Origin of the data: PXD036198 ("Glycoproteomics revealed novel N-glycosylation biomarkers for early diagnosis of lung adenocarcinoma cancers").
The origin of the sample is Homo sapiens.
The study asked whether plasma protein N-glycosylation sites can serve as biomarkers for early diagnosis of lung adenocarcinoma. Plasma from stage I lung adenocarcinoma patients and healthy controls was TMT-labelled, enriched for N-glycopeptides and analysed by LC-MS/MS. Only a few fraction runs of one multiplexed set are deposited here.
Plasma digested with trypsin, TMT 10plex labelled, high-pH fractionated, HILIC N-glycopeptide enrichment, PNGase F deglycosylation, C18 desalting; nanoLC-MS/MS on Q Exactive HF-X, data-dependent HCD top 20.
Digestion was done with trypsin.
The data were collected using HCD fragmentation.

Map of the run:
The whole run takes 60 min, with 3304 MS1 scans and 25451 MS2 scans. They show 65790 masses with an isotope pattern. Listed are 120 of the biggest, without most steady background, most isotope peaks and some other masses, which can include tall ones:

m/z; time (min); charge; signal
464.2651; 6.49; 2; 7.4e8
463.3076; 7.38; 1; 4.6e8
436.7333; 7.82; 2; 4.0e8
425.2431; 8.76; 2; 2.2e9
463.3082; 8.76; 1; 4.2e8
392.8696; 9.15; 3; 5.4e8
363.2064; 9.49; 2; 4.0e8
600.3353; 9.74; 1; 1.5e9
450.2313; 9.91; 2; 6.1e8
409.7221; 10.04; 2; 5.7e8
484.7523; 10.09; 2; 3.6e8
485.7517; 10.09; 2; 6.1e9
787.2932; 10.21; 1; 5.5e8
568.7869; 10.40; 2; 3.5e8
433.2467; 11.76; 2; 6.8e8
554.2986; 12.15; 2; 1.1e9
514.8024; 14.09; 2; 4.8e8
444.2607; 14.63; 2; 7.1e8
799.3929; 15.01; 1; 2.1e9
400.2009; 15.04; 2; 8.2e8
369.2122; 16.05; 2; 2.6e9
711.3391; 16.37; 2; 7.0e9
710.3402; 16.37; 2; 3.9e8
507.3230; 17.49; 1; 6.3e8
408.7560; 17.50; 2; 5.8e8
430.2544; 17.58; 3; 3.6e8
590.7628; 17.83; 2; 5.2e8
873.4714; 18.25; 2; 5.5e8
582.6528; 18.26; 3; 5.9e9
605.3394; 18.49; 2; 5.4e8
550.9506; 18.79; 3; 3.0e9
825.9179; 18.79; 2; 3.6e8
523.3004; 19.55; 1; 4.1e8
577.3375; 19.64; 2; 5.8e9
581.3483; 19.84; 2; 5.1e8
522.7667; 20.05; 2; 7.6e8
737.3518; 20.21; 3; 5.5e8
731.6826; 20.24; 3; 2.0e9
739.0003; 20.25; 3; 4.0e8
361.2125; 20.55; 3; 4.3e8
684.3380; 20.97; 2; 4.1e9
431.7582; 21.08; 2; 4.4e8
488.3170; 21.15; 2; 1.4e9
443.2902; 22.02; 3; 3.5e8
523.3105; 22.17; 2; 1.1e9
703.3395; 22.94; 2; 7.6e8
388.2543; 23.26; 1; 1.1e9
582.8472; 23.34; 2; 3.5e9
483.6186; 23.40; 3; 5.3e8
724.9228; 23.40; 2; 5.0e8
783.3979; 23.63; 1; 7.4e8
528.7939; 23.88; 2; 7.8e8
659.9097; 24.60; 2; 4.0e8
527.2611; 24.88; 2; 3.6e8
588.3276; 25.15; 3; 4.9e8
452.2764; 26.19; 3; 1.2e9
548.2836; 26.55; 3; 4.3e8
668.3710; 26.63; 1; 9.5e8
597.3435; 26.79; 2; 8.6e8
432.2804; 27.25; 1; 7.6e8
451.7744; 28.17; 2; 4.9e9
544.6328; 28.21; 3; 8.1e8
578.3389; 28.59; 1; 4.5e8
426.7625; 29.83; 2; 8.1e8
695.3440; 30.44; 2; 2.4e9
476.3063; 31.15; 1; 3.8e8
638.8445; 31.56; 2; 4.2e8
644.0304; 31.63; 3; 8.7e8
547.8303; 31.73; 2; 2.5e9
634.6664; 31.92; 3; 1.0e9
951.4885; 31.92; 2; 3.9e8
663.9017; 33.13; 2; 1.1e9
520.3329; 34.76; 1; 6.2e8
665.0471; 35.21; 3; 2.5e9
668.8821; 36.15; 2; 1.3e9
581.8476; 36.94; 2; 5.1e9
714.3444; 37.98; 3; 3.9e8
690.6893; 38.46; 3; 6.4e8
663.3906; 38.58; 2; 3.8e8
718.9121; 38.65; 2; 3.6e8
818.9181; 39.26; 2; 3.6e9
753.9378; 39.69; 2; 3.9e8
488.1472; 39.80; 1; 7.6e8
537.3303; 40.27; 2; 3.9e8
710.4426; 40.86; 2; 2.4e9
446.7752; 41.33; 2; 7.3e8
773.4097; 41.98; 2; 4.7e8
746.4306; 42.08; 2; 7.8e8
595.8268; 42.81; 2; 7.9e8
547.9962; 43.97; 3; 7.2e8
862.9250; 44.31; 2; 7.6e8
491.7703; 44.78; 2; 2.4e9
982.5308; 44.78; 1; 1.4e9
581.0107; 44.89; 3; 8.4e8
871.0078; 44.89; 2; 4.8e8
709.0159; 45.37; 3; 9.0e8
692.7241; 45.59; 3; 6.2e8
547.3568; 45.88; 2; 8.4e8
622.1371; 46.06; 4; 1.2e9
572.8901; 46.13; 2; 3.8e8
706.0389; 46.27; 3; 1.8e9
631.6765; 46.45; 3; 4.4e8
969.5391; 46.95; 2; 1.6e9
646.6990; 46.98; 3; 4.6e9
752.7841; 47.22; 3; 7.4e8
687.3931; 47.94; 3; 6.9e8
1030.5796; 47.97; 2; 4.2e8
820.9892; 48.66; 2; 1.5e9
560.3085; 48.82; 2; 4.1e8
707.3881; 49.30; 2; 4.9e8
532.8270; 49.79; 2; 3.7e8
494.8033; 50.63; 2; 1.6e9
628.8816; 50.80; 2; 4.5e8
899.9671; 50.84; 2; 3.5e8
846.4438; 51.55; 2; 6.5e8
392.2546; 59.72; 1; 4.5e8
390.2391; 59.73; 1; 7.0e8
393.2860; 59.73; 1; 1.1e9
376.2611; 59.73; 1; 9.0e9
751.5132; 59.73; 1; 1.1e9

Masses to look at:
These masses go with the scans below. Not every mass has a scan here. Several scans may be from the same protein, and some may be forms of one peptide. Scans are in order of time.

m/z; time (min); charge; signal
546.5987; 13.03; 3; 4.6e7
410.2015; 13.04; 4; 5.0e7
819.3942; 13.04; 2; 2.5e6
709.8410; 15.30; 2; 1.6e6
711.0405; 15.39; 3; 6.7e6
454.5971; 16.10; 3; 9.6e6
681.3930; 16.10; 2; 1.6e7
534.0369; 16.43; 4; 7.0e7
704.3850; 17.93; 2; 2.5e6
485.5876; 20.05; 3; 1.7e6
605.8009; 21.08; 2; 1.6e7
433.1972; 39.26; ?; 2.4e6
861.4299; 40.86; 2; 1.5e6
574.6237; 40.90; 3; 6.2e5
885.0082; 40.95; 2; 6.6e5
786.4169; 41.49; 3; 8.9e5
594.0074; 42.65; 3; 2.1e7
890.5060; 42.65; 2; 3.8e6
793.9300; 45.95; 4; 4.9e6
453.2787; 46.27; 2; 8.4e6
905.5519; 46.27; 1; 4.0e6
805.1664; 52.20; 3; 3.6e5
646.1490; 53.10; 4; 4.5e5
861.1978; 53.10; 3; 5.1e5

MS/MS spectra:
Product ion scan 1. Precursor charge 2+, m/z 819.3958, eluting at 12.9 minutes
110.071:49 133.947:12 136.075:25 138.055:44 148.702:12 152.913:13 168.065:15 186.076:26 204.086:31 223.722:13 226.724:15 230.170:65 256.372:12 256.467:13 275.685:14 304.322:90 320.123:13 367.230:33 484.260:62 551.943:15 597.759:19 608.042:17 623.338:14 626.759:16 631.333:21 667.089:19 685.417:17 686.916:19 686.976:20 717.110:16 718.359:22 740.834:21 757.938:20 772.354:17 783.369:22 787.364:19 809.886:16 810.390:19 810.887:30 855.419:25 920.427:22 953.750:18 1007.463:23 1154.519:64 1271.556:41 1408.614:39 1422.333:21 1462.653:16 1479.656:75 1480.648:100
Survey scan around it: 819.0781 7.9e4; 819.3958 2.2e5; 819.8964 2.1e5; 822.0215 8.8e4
Peak assignments: y3 at 623.338, y4 at 783.369, y5 at 920.427, y6 at 1007.463, y7 at 1154.519, b1 at 367.230, parent-17^2 at 809.886, immonium H at 110.071, whole tag at 230.170, parent-17^2 13C at 810.390, parent-17^2 13C2 at 810.887
Top candidate: (+229.16)-HN(+0.98)FSHC(+57.02)C(+57.02)SK(+229.16) selected as M+2 [85%]; or another sequence or form [15%]
Source protein: Afamin (AFM, P43652)

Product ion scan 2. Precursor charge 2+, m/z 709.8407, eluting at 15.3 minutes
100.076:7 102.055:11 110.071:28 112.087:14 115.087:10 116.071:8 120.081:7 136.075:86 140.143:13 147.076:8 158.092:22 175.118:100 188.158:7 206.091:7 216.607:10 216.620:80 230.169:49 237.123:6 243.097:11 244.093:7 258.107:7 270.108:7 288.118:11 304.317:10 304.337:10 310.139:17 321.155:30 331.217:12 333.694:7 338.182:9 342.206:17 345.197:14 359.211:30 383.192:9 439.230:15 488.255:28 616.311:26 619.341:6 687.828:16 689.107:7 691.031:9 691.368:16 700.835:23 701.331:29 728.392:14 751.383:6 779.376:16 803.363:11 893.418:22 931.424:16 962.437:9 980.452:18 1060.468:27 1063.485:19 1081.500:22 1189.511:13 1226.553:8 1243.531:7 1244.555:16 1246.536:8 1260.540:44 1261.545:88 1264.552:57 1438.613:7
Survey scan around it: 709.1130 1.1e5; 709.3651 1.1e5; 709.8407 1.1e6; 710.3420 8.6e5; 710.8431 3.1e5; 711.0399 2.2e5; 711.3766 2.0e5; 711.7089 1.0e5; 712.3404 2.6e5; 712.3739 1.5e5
Peak assignments: y1 at 175.118, y2 at 338.182, y3 at 439.230, y6 at 803.363, y7 at 931.424, y8 at 1060.468, b1 at 359.211, b2 at 488.255, b3 at 616.311, b4 at 779.376, b5 at 893.418, b6 at 980.452, b7 at 1081.500, b8 at 1244.555, y1-17 at 158.092, y2-17 at 321.155, b6-18 at 962.437, b7-18 at 1063.485, b8-18 at 1226.553, a1 at 331.217, a4 at 751.383, parent-18^2 at 700.835, parent-17^2 at 701.331, internal EQ at 258.107, immonium E at 102.055, immonium R-17 at 112.087, immonium Y at 136.075, whole tag at 230.169
Top candidate: (+229.16)-EEQYNSTYR [99%]
Source protein: Immunoglobulin gamma-1 heavy chain (P0DOX5) (or a close relative)

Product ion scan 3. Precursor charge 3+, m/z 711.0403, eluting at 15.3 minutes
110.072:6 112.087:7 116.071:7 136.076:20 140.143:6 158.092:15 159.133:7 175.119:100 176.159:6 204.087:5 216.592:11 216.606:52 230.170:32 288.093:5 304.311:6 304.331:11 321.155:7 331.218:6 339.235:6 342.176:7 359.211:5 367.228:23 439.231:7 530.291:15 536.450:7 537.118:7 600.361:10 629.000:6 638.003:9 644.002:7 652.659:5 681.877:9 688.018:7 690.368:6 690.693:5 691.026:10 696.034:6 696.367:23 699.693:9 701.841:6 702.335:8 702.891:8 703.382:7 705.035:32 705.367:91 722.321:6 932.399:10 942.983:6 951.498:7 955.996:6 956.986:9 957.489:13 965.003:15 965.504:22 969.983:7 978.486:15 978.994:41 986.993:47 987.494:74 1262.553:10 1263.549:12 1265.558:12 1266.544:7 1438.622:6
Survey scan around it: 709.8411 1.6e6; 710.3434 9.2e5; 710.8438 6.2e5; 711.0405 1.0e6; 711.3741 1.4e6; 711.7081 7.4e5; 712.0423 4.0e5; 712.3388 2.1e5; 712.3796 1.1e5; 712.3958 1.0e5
Peak assignments: no assignments
Top candidate: unassigned

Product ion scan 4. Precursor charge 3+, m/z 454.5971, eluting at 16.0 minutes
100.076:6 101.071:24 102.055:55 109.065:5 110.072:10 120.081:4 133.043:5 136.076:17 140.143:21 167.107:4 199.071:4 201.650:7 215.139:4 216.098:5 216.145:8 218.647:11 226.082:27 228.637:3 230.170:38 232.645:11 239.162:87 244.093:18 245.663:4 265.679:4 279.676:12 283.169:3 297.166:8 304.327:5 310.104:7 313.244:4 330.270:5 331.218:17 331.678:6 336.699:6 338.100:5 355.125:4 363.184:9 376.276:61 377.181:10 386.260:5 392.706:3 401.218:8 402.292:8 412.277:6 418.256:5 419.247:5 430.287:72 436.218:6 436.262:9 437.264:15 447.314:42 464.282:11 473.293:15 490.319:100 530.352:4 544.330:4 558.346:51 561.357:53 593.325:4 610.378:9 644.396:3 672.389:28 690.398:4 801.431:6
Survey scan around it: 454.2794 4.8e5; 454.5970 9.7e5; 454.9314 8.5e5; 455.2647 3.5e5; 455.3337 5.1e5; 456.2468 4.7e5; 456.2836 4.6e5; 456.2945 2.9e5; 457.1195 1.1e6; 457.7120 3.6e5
Peak assignments: y1 at 376.276, y2 at 490.319, y2^2 at 245.663, y3 at 561.357, y4 at 690.398, b1 at 331.218, b2 at 430.287, b3 at 558.346, b4 at 672.389, b5 at 801.431, y2-17 at 473.293, y3-17 at 544.330, y4-18^2 at 336.699, b2-18 at 412.277, a2 at 402.292, a3 at 530.352, a4 at 644.396, internal NE-28 at 216.098, internal NE-18 at 226.082, internal NE at 244.093, immonium Q at 101.071, immonium E at 102.055, whole tag at 230.170
Top candidate: (+229.16)-TVQNEANK(+229.16) [99%]
Source protein: Fibrinogen beta chain (FGB, P02675)

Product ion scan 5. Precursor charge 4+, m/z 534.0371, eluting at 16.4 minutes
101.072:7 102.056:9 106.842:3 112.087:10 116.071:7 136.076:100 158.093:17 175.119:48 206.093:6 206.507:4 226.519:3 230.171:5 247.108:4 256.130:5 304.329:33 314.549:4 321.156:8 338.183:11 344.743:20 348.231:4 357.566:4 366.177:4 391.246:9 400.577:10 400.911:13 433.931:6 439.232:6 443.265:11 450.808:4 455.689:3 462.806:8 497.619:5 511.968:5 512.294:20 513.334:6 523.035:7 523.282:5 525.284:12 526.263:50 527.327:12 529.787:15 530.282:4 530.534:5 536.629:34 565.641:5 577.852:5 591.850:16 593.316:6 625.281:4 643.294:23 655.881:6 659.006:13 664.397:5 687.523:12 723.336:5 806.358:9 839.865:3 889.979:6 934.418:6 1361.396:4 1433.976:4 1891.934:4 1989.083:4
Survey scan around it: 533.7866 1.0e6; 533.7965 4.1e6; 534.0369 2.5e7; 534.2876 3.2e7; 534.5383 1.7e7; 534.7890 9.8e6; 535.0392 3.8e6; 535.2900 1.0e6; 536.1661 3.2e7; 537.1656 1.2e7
Peak assignments: y1 at 175.119, y2 at 338.183, y3 at 439.232, y4 at 526.263, b2^2 at 344.743, b4^3 at 314.549, b5^3 at 357.566, b6^3 at 400.577, b7^2 at 664.397, b7^3 at 443.265, b8^3 at 497.619, y1-17 at 158.093, y2-17 at 321.156, b4-17^2 at 462.806, b5-17^2 at 527.327, b6-17^2 at 591.850, b7-17^2 at 655.881, immonium Q at 101.072, immonium E at 102.056, immonium R-17 at 112.087, immonium Y at 136.076, whole tag at 230.171, b6^3 13C at 400.911
Top candidate: (+229.16)-TK(+229.16)PREEQYN(+0.98)STYR selected as M+2 [60%]; or (+229.16)-TK(+229.16)PREEQYNSTYR selected as M+3 [25%]; or another sequence or form [15%]
Either deamidation, or the instrument picked a heavier isotope.
Source protein: Immunoglobulin gamma-1 heavy chain (P0DOX5) (or a close relative)

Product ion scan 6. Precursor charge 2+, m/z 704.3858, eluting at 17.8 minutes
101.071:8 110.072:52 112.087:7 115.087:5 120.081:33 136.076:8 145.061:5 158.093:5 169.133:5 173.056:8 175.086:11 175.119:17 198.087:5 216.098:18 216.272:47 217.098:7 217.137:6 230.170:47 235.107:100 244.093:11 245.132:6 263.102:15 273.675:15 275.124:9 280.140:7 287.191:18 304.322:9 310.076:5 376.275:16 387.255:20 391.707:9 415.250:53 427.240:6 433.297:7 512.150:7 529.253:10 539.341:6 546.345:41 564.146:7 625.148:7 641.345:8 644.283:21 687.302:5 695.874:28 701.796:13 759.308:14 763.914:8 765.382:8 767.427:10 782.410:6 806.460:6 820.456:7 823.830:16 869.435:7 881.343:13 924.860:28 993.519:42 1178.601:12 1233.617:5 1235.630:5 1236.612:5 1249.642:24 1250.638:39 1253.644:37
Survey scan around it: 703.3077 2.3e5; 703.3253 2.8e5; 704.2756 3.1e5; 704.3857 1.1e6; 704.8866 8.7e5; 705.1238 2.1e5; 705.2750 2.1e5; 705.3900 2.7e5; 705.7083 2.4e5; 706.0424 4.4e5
Peak assignments: y1 at 376.275, y2 at 539.341, y4 at 767.427, y6 at 993.519, b1 at 287.191, b2 at 415.250, b4 at 641.345, b6 at 869.435, a2 at 387.255, parent-17^2 at 695.874, immonium Q at 101.071, immonium Y at 136.076, whole tag at 230.170
Top candidate: (+229.16)-GQPENNYK(+229.16) [95%]
Source protein: Immunoglobulin gamma-1 heavy chain (P0DOX5) (or a close relative)

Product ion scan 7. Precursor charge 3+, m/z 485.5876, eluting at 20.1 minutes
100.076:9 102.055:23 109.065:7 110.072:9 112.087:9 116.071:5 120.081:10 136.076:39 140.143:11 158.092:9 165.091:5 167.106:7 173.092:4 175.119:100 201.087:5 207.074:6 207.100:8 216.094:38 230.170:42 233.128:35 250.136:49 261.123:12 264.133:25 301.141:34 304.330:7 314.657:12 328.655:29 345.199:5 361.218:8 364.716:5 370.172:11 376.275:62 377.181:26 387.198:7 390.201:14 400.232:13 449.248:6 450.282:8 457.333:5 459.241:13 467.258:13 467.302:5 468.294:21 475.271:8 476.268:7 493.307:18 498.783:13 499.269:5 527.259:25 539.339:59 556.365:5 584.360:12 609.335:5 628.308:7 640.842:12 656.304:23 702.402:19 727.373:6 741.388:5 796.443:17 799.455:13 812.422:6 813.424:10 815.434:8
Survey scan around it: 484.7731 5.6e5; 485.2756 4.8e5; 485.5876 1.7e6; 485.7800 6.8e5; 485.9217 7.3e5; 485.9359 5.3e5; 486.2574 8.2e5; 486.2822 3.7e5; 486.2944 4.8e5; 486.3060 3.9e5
Peak assignments: y1 at 376.275, y2 at 539.339, y3 at 702.402, y4 at 799.455, y4^2 at 400.232, b1 at 390.201, b2 at 527.259, b2^2 at 264.133, b3 at 656.304, b3^2 at 328.655, b4^2 at 377.181, a2 at 499.269, a3 at 628.308, immonium E at 102.055, immonium H at 110.072, immonium Y at 136.076, whole tag at 230.170
Top candidate: (+229.16)-C(+57.02)HEPYYK(+229.16) [99%]
Source protein: Complement C1r subcomponent (C1R, P00736)

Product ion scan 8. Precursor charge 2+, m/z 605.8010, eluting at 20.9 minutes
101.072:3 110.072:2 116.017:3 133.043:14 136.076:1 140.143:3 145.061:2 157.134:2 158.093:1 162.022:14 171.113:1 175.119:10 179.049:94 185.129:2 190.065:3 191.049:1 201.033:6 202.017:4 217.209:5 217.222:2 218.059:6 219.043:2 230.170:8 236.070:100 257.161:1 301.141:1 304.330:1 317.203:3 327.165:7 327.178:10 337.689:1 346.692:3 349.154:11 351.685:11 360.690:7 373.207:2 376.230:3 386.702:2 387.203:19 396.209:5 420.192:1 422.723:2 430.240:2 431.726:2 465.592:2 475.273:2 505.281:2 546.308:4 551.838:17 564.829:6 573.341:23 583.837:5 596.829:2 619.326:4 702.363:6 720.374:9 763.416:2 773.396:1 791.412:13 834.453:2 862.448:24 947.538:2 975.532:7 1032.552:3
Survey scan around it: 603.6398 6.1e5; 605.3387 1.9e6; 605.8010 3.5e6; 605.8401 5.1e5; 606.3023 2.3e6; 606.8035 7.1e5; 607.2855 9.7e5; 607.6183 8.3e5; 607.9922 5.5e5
Peak assignments: y1 at 179.049, y2 at 236.070, y3 at 349.154, y4 at 420.192, b1 at 317.203, b3 at 505.281, b5 at 619.326, b6 at 720.374, b7 at 791.412, b8 at 862.448, b9 at 975.532, b10 at 1032.552, y2-18 at 218.059, b6-18 at 702.363, b7-18 at 773.396, a7 at 763.416, a8 at 834.453, a9 at 947.538, internal SG at 145.061, internal AL-28 at 157.134, internal LG at 171.113, internal AL at 185.129, immonium C(cam) at 133.043, whole tag at 230.170
Top candidate: (+229.16)-STSGGTAALGC(+57.02) [99%]
Source protein: Immunoglobulin gamma-1 heavy chain (P0DOX5) (or a close relative)

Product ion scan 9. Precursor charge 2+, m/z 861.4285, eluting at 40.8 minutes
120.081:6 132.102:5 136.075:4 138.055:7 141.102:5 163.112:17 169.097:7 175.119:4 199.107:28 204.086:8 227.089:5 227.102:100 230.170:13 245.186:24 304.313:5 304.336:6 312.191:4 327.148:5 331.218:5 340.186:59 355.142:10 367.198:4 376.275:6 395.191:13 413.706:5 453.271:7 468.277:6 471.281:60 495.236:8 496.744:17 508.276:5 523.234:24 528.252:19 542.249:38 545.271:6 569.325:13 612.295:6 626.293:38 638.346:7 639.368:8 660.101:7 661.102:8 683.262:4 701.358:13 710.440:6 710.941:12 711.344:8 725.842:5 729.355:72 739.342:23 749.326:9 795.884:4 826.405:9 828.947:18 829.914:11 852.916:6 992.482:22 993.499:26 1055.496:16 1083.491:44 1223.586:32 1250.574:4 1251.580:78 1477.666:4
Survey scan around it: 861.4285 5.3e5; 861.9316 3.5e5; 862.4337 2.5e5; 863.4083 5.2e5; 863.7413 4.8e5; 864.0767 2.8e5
Peak assignments: y1 at 132.102, y2 at 245.186, y4 at 471.281, y6 at 639.368, y9 at 993.499, b1 at 331.218, b2 at 468.277, b3 at 569.325, b4 at 729.355, b5 at 826.405, b7 at 1083.491, b7^2 at 542.249, b9 at 1251.580, b9^2 at 626.293, b11 at 1477.666, b11^2 at 739.342, b12^2 at 795.884, y4-18 at 453.271, b4-18 at 711.344, a4 at 701.358, a7 at 1055.496, a9 at 1223.586, parent-17^2 at 852.916, internal PA-28 at 141.102, internal PA at 169.097, internal PE-28 at 199.107, internal PE at 227.102, internal PEL at 340.186, internal C(+57.02)PP at 355.142, internal PAPE at 395.191, internal PAPEL at 508.276, internal PPC(+57.02)PA at 523.234, whole tag at 230.170
Top candidate: (+229.16)-THTC(+57.02)PPC(+57.02)PAPELL [99%]
Source protein: Immunoglobulin gamma-1 heavy chain (P0DOX5) (or a close relative)

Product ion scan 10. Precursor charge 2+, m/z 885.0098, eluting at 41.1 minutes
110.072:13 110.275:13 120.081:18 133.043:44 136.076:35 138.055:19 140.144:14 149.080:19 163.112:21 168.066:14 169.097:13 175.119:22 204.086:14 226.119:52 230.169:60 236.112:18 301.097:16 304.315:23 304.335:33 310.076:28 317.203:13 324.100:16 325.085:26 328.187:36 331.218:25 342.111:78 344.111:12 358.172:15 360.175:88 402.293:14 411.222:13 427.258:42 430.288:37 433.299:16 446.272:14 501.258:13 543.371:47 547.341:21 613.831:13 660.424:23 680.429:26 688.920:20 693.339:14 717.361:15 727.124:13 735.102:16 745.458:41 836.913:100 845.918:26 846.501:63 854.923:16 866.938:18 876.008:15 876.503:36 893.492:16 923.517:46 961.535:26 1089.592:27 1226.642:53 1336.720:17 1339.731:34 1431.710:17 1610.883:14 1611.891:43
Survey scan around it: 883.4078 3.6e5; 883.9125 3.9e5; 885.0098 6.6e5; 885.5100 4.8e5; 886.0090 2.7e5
Peak assignments: y2 at 433.299, y3 at 547.341, y4 at 660.424, y5 at 846.501, y6 at 961.535, y7 at 1089.592, y8 at 1226.642, y8^2 at 613.831, y9 at 1339.731, b1 at 331.218, b2 at 430.288, b3 at 543.371, b4 at 680.429, b6 at 923.517, b9 at 1336.720, a2 at 402.293, parent-18^2 at 876.008, parent-17^2 at 876.503, immonium H at 110.072, whole tag at 230.169
Top candidate: (+229.16)-TVLHQDWLNGK(+229.16) [99%]
Source protein: Immunoglobulin gamma-1 heavy chain (P0DOX5) (or a close relative)

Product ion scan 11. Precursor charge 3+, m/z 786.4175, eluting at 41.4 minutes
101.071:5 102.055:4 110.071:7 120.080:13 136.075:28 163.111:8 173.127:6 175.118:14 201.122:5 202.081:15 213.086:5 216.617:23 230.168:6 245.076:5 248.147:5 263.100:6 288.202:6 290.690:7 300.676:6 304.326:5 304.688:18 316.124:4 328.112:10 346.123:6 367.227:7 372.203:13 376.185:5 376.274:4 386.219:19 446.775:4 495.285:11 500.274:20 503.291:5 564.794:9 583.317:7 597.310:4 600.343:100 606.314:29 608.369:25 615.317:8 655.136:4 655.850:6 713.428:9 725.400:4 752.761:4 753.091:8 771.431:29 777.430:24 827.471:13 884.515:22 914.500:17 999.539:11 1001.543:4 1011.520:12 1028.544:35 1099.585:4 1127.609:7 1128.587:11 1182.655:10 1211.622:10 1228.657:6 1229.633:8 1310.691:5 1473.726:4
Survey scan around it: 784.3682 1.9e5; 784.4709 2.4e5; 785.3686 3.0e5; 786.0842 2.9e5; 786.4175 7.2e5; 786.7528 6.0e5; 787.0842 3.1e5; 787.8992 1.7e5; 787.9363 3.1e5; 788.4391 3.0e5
Peak assignments: y1 at 175.118, y2 at 288.202, y4 at 503.291, y5 at 600.343, y5^2 at 300.676, y6 at 713.428, y7 at 827.471, y8 at 914.500, y9 at 1028.544, y10 at 1127.609, y11 at 1228.657, b1 at 367.227, b2 at 495.285, b2^2 at 248.147, b3 at 608.369, b3^2 at 304.688, b4 at 771.431, b4^2 at 386.219, b5 at 884.515, b6 at 999.539, b6^2 at 500.274, b7 at 1128.587, b7^2 at 564.794, b8 at 1229.633, b8^2 at 615.317, y5-17 at 583.317, y9-17 at 1011.520, b8-18 at 1211.622, b8-18^2 at 606.314, b9-18 at 1310.691, b9-18^2 at 655.850, internal TV-28 at 173.127, internal TV at 201.122, internal NS at 202.081, internal DE at 245.076, internal NSN at 316.124, internal DET-18 at 328.112, internal DET at 346.123, immonium Q at 101.071, immonium E at 102.055, immonium H at 110.071, immonium Y at 136.075, whole tag at 230.168
Top candidate: (+229.16)-HQLYIDETVNSNIPTNLR selected as M+1 [90%]
Source protein: Fibrinogen beta chain (FGB, P02675)

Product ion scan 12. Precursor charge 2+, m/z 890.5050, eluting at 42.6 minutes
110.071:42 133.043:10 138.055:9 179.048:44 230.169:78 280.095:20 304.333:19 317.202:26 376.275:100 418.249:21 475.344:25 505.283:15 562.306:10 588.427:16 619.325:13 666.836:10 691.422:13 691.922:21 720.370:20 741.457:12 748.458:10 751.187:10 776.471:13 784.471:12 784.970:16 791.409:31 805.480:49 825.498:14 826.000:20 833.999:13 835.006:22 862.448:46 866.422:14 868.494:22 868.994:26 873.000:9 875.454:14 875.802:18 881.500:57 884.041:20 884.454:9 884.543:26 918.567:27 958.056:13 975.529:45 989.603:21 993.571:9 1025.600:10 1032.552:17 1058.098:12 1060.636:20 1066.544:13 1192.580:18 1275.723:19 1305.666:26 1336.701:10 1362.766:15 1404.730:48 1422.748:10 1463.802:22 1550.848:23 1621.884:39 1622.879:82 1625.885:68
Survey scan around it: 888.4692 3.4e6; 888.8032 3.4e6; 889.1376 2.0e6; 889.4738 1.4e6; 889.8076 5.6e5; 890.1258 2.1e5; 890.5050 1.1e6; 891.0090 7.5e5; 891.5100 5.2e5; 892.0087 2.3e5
Relative to scan 8, this peptide measures about 569.41 Da heavier. Recurring here: that scan's b1, b3, b5, b6, b7, b8, b9 and b10. Shifted by that mass: scan 8's y1 to 748.458 (y4 here), y2 to 805.480 (y5 here), y3 to 918.567 (y6 here), y4 to 989.603 (y7 here).
Peak assignments: y1 at 376.275, y2 at 475.344, y3 at 588.427, y4 at 748.458, y5 at 805.480, y6 at 918.567, y7 at 989.603, y8 at 1060.636, y11 at 1275.723, y12 at 1362.766, y13 at 1463.802, b1 at 317.202, b2 at 418.249, b3 at 505.283, b4 at 562.306, b5 at 619.325, b6 at 720.370, b7 at 791.409, b8 at 862.448, b9 at 975.529, b10 at 1032.552, b11 at 1192.580, b12 at 1305.666, b13 at 1404.730, parent-18^2 at 881.500, immonium C(cam) at 133.043, whole tag at 230.169
Top candidate: (+229.16)-STSGGTAALGC(+57.02)LVK(+229.16) [99%]
Source protein: Immunoglobulin gamma-1 heavy chain (P0DOX5) (or a close relative)

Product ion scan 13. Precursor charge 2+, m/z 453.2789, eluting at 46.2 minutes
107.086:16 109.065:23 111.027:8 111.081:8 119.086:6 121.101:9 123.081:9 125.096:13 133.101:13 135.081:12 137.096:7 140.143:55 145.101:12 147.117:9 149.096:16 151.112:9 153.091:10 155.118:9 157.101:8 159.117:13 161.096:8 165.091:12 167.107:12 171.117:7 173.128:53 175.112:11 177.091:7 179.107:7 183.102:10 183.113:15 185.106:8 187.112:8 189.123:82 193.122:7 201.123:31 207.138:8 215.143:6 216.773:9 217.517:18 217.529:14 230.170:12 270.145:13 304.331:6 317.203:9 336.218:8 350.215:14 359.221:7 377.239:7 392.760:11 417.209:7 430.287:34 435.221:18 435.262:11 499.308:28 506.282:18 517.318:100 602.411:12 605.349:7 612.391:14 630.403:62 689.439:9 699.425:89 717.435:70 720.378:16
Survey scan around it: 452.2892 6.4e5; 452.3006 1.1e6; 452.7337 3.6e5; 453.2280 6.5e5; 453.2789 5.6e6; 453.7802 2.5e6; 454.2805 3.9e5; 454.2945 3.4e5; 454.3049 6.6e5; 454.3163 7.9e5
Peak assignments: y2 at 189.123, b1 at 317.203, b2 at 430.287, b3 at 517.318, b4 at 630.403, b5 at 717.435, b3-18 at 499.308, b4-18 at 612.391, b5-18 at 699.425, a4 at 602.411, a5 at 689.439, internal IS-28 at 173.128, internal IS-18 at 183.113, internal IS at 201.123, whole tag at 230.170
Top candidate: (+229.16)-SISISVA [95%]
Source protein: Keratin, type II cytoskeletal 1 (KRT1, P04264) (or a close relative), a common contaminant

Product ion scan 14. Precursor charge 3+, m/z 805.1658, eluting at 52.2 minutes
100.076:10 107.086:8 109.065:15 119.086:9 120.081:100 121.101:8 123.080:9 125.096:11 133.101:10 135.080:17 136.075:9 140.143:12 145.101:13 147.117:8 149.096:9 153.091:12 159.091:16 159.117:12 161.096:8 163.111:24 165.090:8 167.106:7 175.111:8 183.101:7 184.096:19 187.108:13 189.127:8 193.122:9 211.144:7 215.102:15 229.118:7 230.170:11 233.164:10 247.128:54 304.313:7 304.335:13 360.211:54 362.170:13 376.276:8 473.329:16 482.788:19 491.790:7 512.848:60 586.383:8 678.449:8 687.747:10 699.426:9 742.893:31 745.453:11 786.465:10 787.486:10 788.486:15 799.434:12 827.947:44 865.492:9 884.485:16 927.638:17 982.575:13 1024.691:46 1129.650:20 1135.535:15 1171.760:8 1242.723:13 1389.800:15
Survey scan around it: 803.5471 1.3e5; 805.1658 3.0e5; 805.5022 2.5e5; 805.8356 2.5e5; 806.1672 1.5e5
Peak assignments: y1 at 376.276, y2 at 473.329, y4 at 927.638, y5 at 1024.691, y5^2 at 512.848, y6 at 1171.760, y6^2 at 586.383, b5 at 699.426, b8 at 982.575, b9 at 1129.650, b10 at 1242.723, b11 at 1389.800, b7-18 at 865.492, immonium F at 120.081, whole tag at 230.170
Top candidate: (+229.16)-ELLGGPSVFLFPPK(+229.16)PK(+229.16) [80%]; or (+229.16)-ELLGGPSVFIFPPK(+229.16)PK(+229.16) [20%]
Mass alone cannot separate the I and L versions.
Source protein: Immunoglobulin gamma-1 heavy chain (P0DOX5) (or a close relative)

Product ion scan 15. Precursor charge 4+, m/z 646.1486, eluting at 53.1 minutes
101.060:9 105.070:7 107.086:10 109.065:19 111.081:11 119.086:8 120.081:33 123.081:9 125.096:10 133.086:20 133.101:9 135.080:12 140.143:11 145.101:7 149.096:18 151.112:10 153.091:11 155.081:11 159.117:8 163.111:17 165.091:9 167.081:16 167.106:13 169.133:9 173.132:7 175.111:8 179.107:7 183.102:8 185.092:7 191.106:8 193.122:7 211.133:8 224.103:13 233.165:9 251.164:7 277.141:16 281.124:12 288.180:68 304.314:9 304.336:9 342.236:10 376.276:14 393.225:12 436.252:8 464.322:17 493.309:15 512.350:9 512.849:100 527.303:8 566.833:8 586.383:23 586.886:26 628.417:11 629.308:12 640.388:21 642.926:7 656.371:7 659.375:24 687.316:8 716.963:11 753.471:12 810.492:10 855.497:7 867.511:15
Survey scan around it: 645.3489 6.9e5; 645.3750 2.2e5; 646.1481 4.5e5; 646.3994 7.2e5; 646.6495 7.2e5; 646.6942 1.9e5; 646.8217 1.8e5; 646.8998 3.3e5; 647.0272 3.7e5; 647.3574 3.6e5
Peak assignments: y1 at 376.276, y4^2 at 464.322, y5^2 at 512.849, y5^3 at 342.236, y6^2 at 586.383, y7^2 at 642.926, b3 at 527.303, b4 at 640.388, b5 at 753.471, b6 at 810.492, b7 at 867.511, immonium F at 120.081, y6^2 13C at 586.886
Top candidate: (+229.16)-APELLGGPSVFLFPPK(+229.16)PK(+229.16) [99%]
Source protein: Immunoglobulin gamma-1 heavy chain (P0DOX5) (or a close relative)

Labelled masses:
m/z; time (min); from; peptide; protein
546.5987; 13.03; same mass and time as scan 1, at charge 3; (+229.16)-HN(+0.98)FSHC(+57.02)C(+57.02)SK(+229.16) selected as M+2; AFM
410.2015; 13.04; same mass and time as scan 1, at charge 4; (+229.16)-HN(+0.98)FSHC(+57.02)C(+57.02)SK(+229.16) selected as M+2; AFM
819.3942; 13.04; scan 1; (+229.16)-HN(+0.98)FSHC(+57.02)C(+57.02)SK(+229.16) selected as M+2; AFM
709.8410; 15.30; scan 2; (+229.16)-EEQYNSTYR; Immunoglobulin gamma-1 heavy chain (P0DOX5) (or a close relative)
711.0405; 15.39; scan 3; not assigned; -
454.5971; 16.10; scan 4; (+229.16)-TVQNEANK(+229.16); FGB
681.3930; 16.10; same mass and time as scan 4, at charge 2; (+229.16)-TVQNEANK(+229.16); FGB
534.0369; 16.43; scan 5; (+229.16)-TK(+229.16)PREEQYN(+0.98)STYR selected as M+2 (uncertain); Immunoglobulin gamma-1 heavy chain (P0DOX5) (or a close relative)
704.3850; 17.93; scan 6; (+229.16)-GQPENNYK(+229.16); Immunoglobulin gamma-1 heavy chain (P0DOX5) (or a close relative)
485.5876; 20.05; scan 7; (+229.16)-C(+57.02)HEPYYK(+229.16); C1R
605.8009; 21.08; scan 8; (+229.16)-STSGGTAALGC(+57.02); Immunoglobulin gamma-1 heavy chain (P0DOX5) (or a close relative)
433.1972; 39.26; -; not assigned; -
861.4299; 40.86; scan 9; (+229.16)-THTC(+57.02)PPC(+57.02)PAPELL; Immunoglobulin gamma-1 heavy chain (P0DOX5) (or a close relative)
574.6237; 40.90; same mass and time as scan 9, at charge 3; (+229.16)-THTC(+57.02)PPC(+57.02)PAPELL; Immunoglobulin gamma-1 heavy chain (P0DOX5) (or a close relative)
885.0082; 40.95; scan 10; (+229.16)-TVLHQDWLNGK(+229.16); Immunoglobulin gamma-1 heavy chain (P0DOX5) (or a close relative)
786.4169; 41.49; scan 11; (+229.16)-HQLYIDETVNSNIPTNLR selected as M+1; FGB
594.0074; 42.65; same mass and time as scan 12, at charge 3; (+229.16)-STSGGTAALGC(+57.02)LVK(+229.16); Immunoglobulin gamma-1 heavy chain (P0DOX5) (or a close relative)
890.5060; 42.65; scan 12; (+229.16)-STSGGTAALGC(+57.02)LVK(+229.16); Immunoglobulin gamma-1 heavy chain (P0DOX5) (or a close relative)
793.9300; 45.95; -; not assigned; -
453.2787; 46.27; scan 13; (+229.16)-SISISVA; KRT1 (or a close relative), a contaminant
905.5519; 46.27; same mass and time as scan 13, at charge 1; (+229.16)-SISISVA; KRT1 (or a close relative), a contaminant
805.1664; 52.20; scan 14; (+229.16)-ELLGGPSVFLFPPK(+229.16)PK(+229.16) (I or L uncertain); Immunoglobulin gamma-1 heavy chain (P0DOX5) (or a close relative)
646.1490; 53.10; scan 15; (+229.16)-APELLGGPSVFLFPPK(+229.16)PK(+229.16); Immunoglobulin gamma-1 heavy chain (P0DOX5) (or a close relative)
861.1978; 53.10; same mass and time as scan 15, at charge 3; (+229.16)-APELLGGPSVFLFPPK(+229.16)PK(+229.16); Immunoglobulin gamma-1 heavy chain (P0DOX5) (or a close relative)

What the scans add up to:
- Scans 2, 5, 6, 8, 9, 10, 12, 14 and 15: 9 peptides of Immunoglobulin gamma-1 heavy chain (P0DOX5). These scans cover residues 136-149, 225-250, 291-303, 309-319 and 387-394 of its 449 residues. Each could also come from a close relative.
- Scans 4 and 11: 2 peptides of Fibrinogen beta chain (FGB, P02675). These scans cover residues 179-196 and 360-367 of its 491 residues.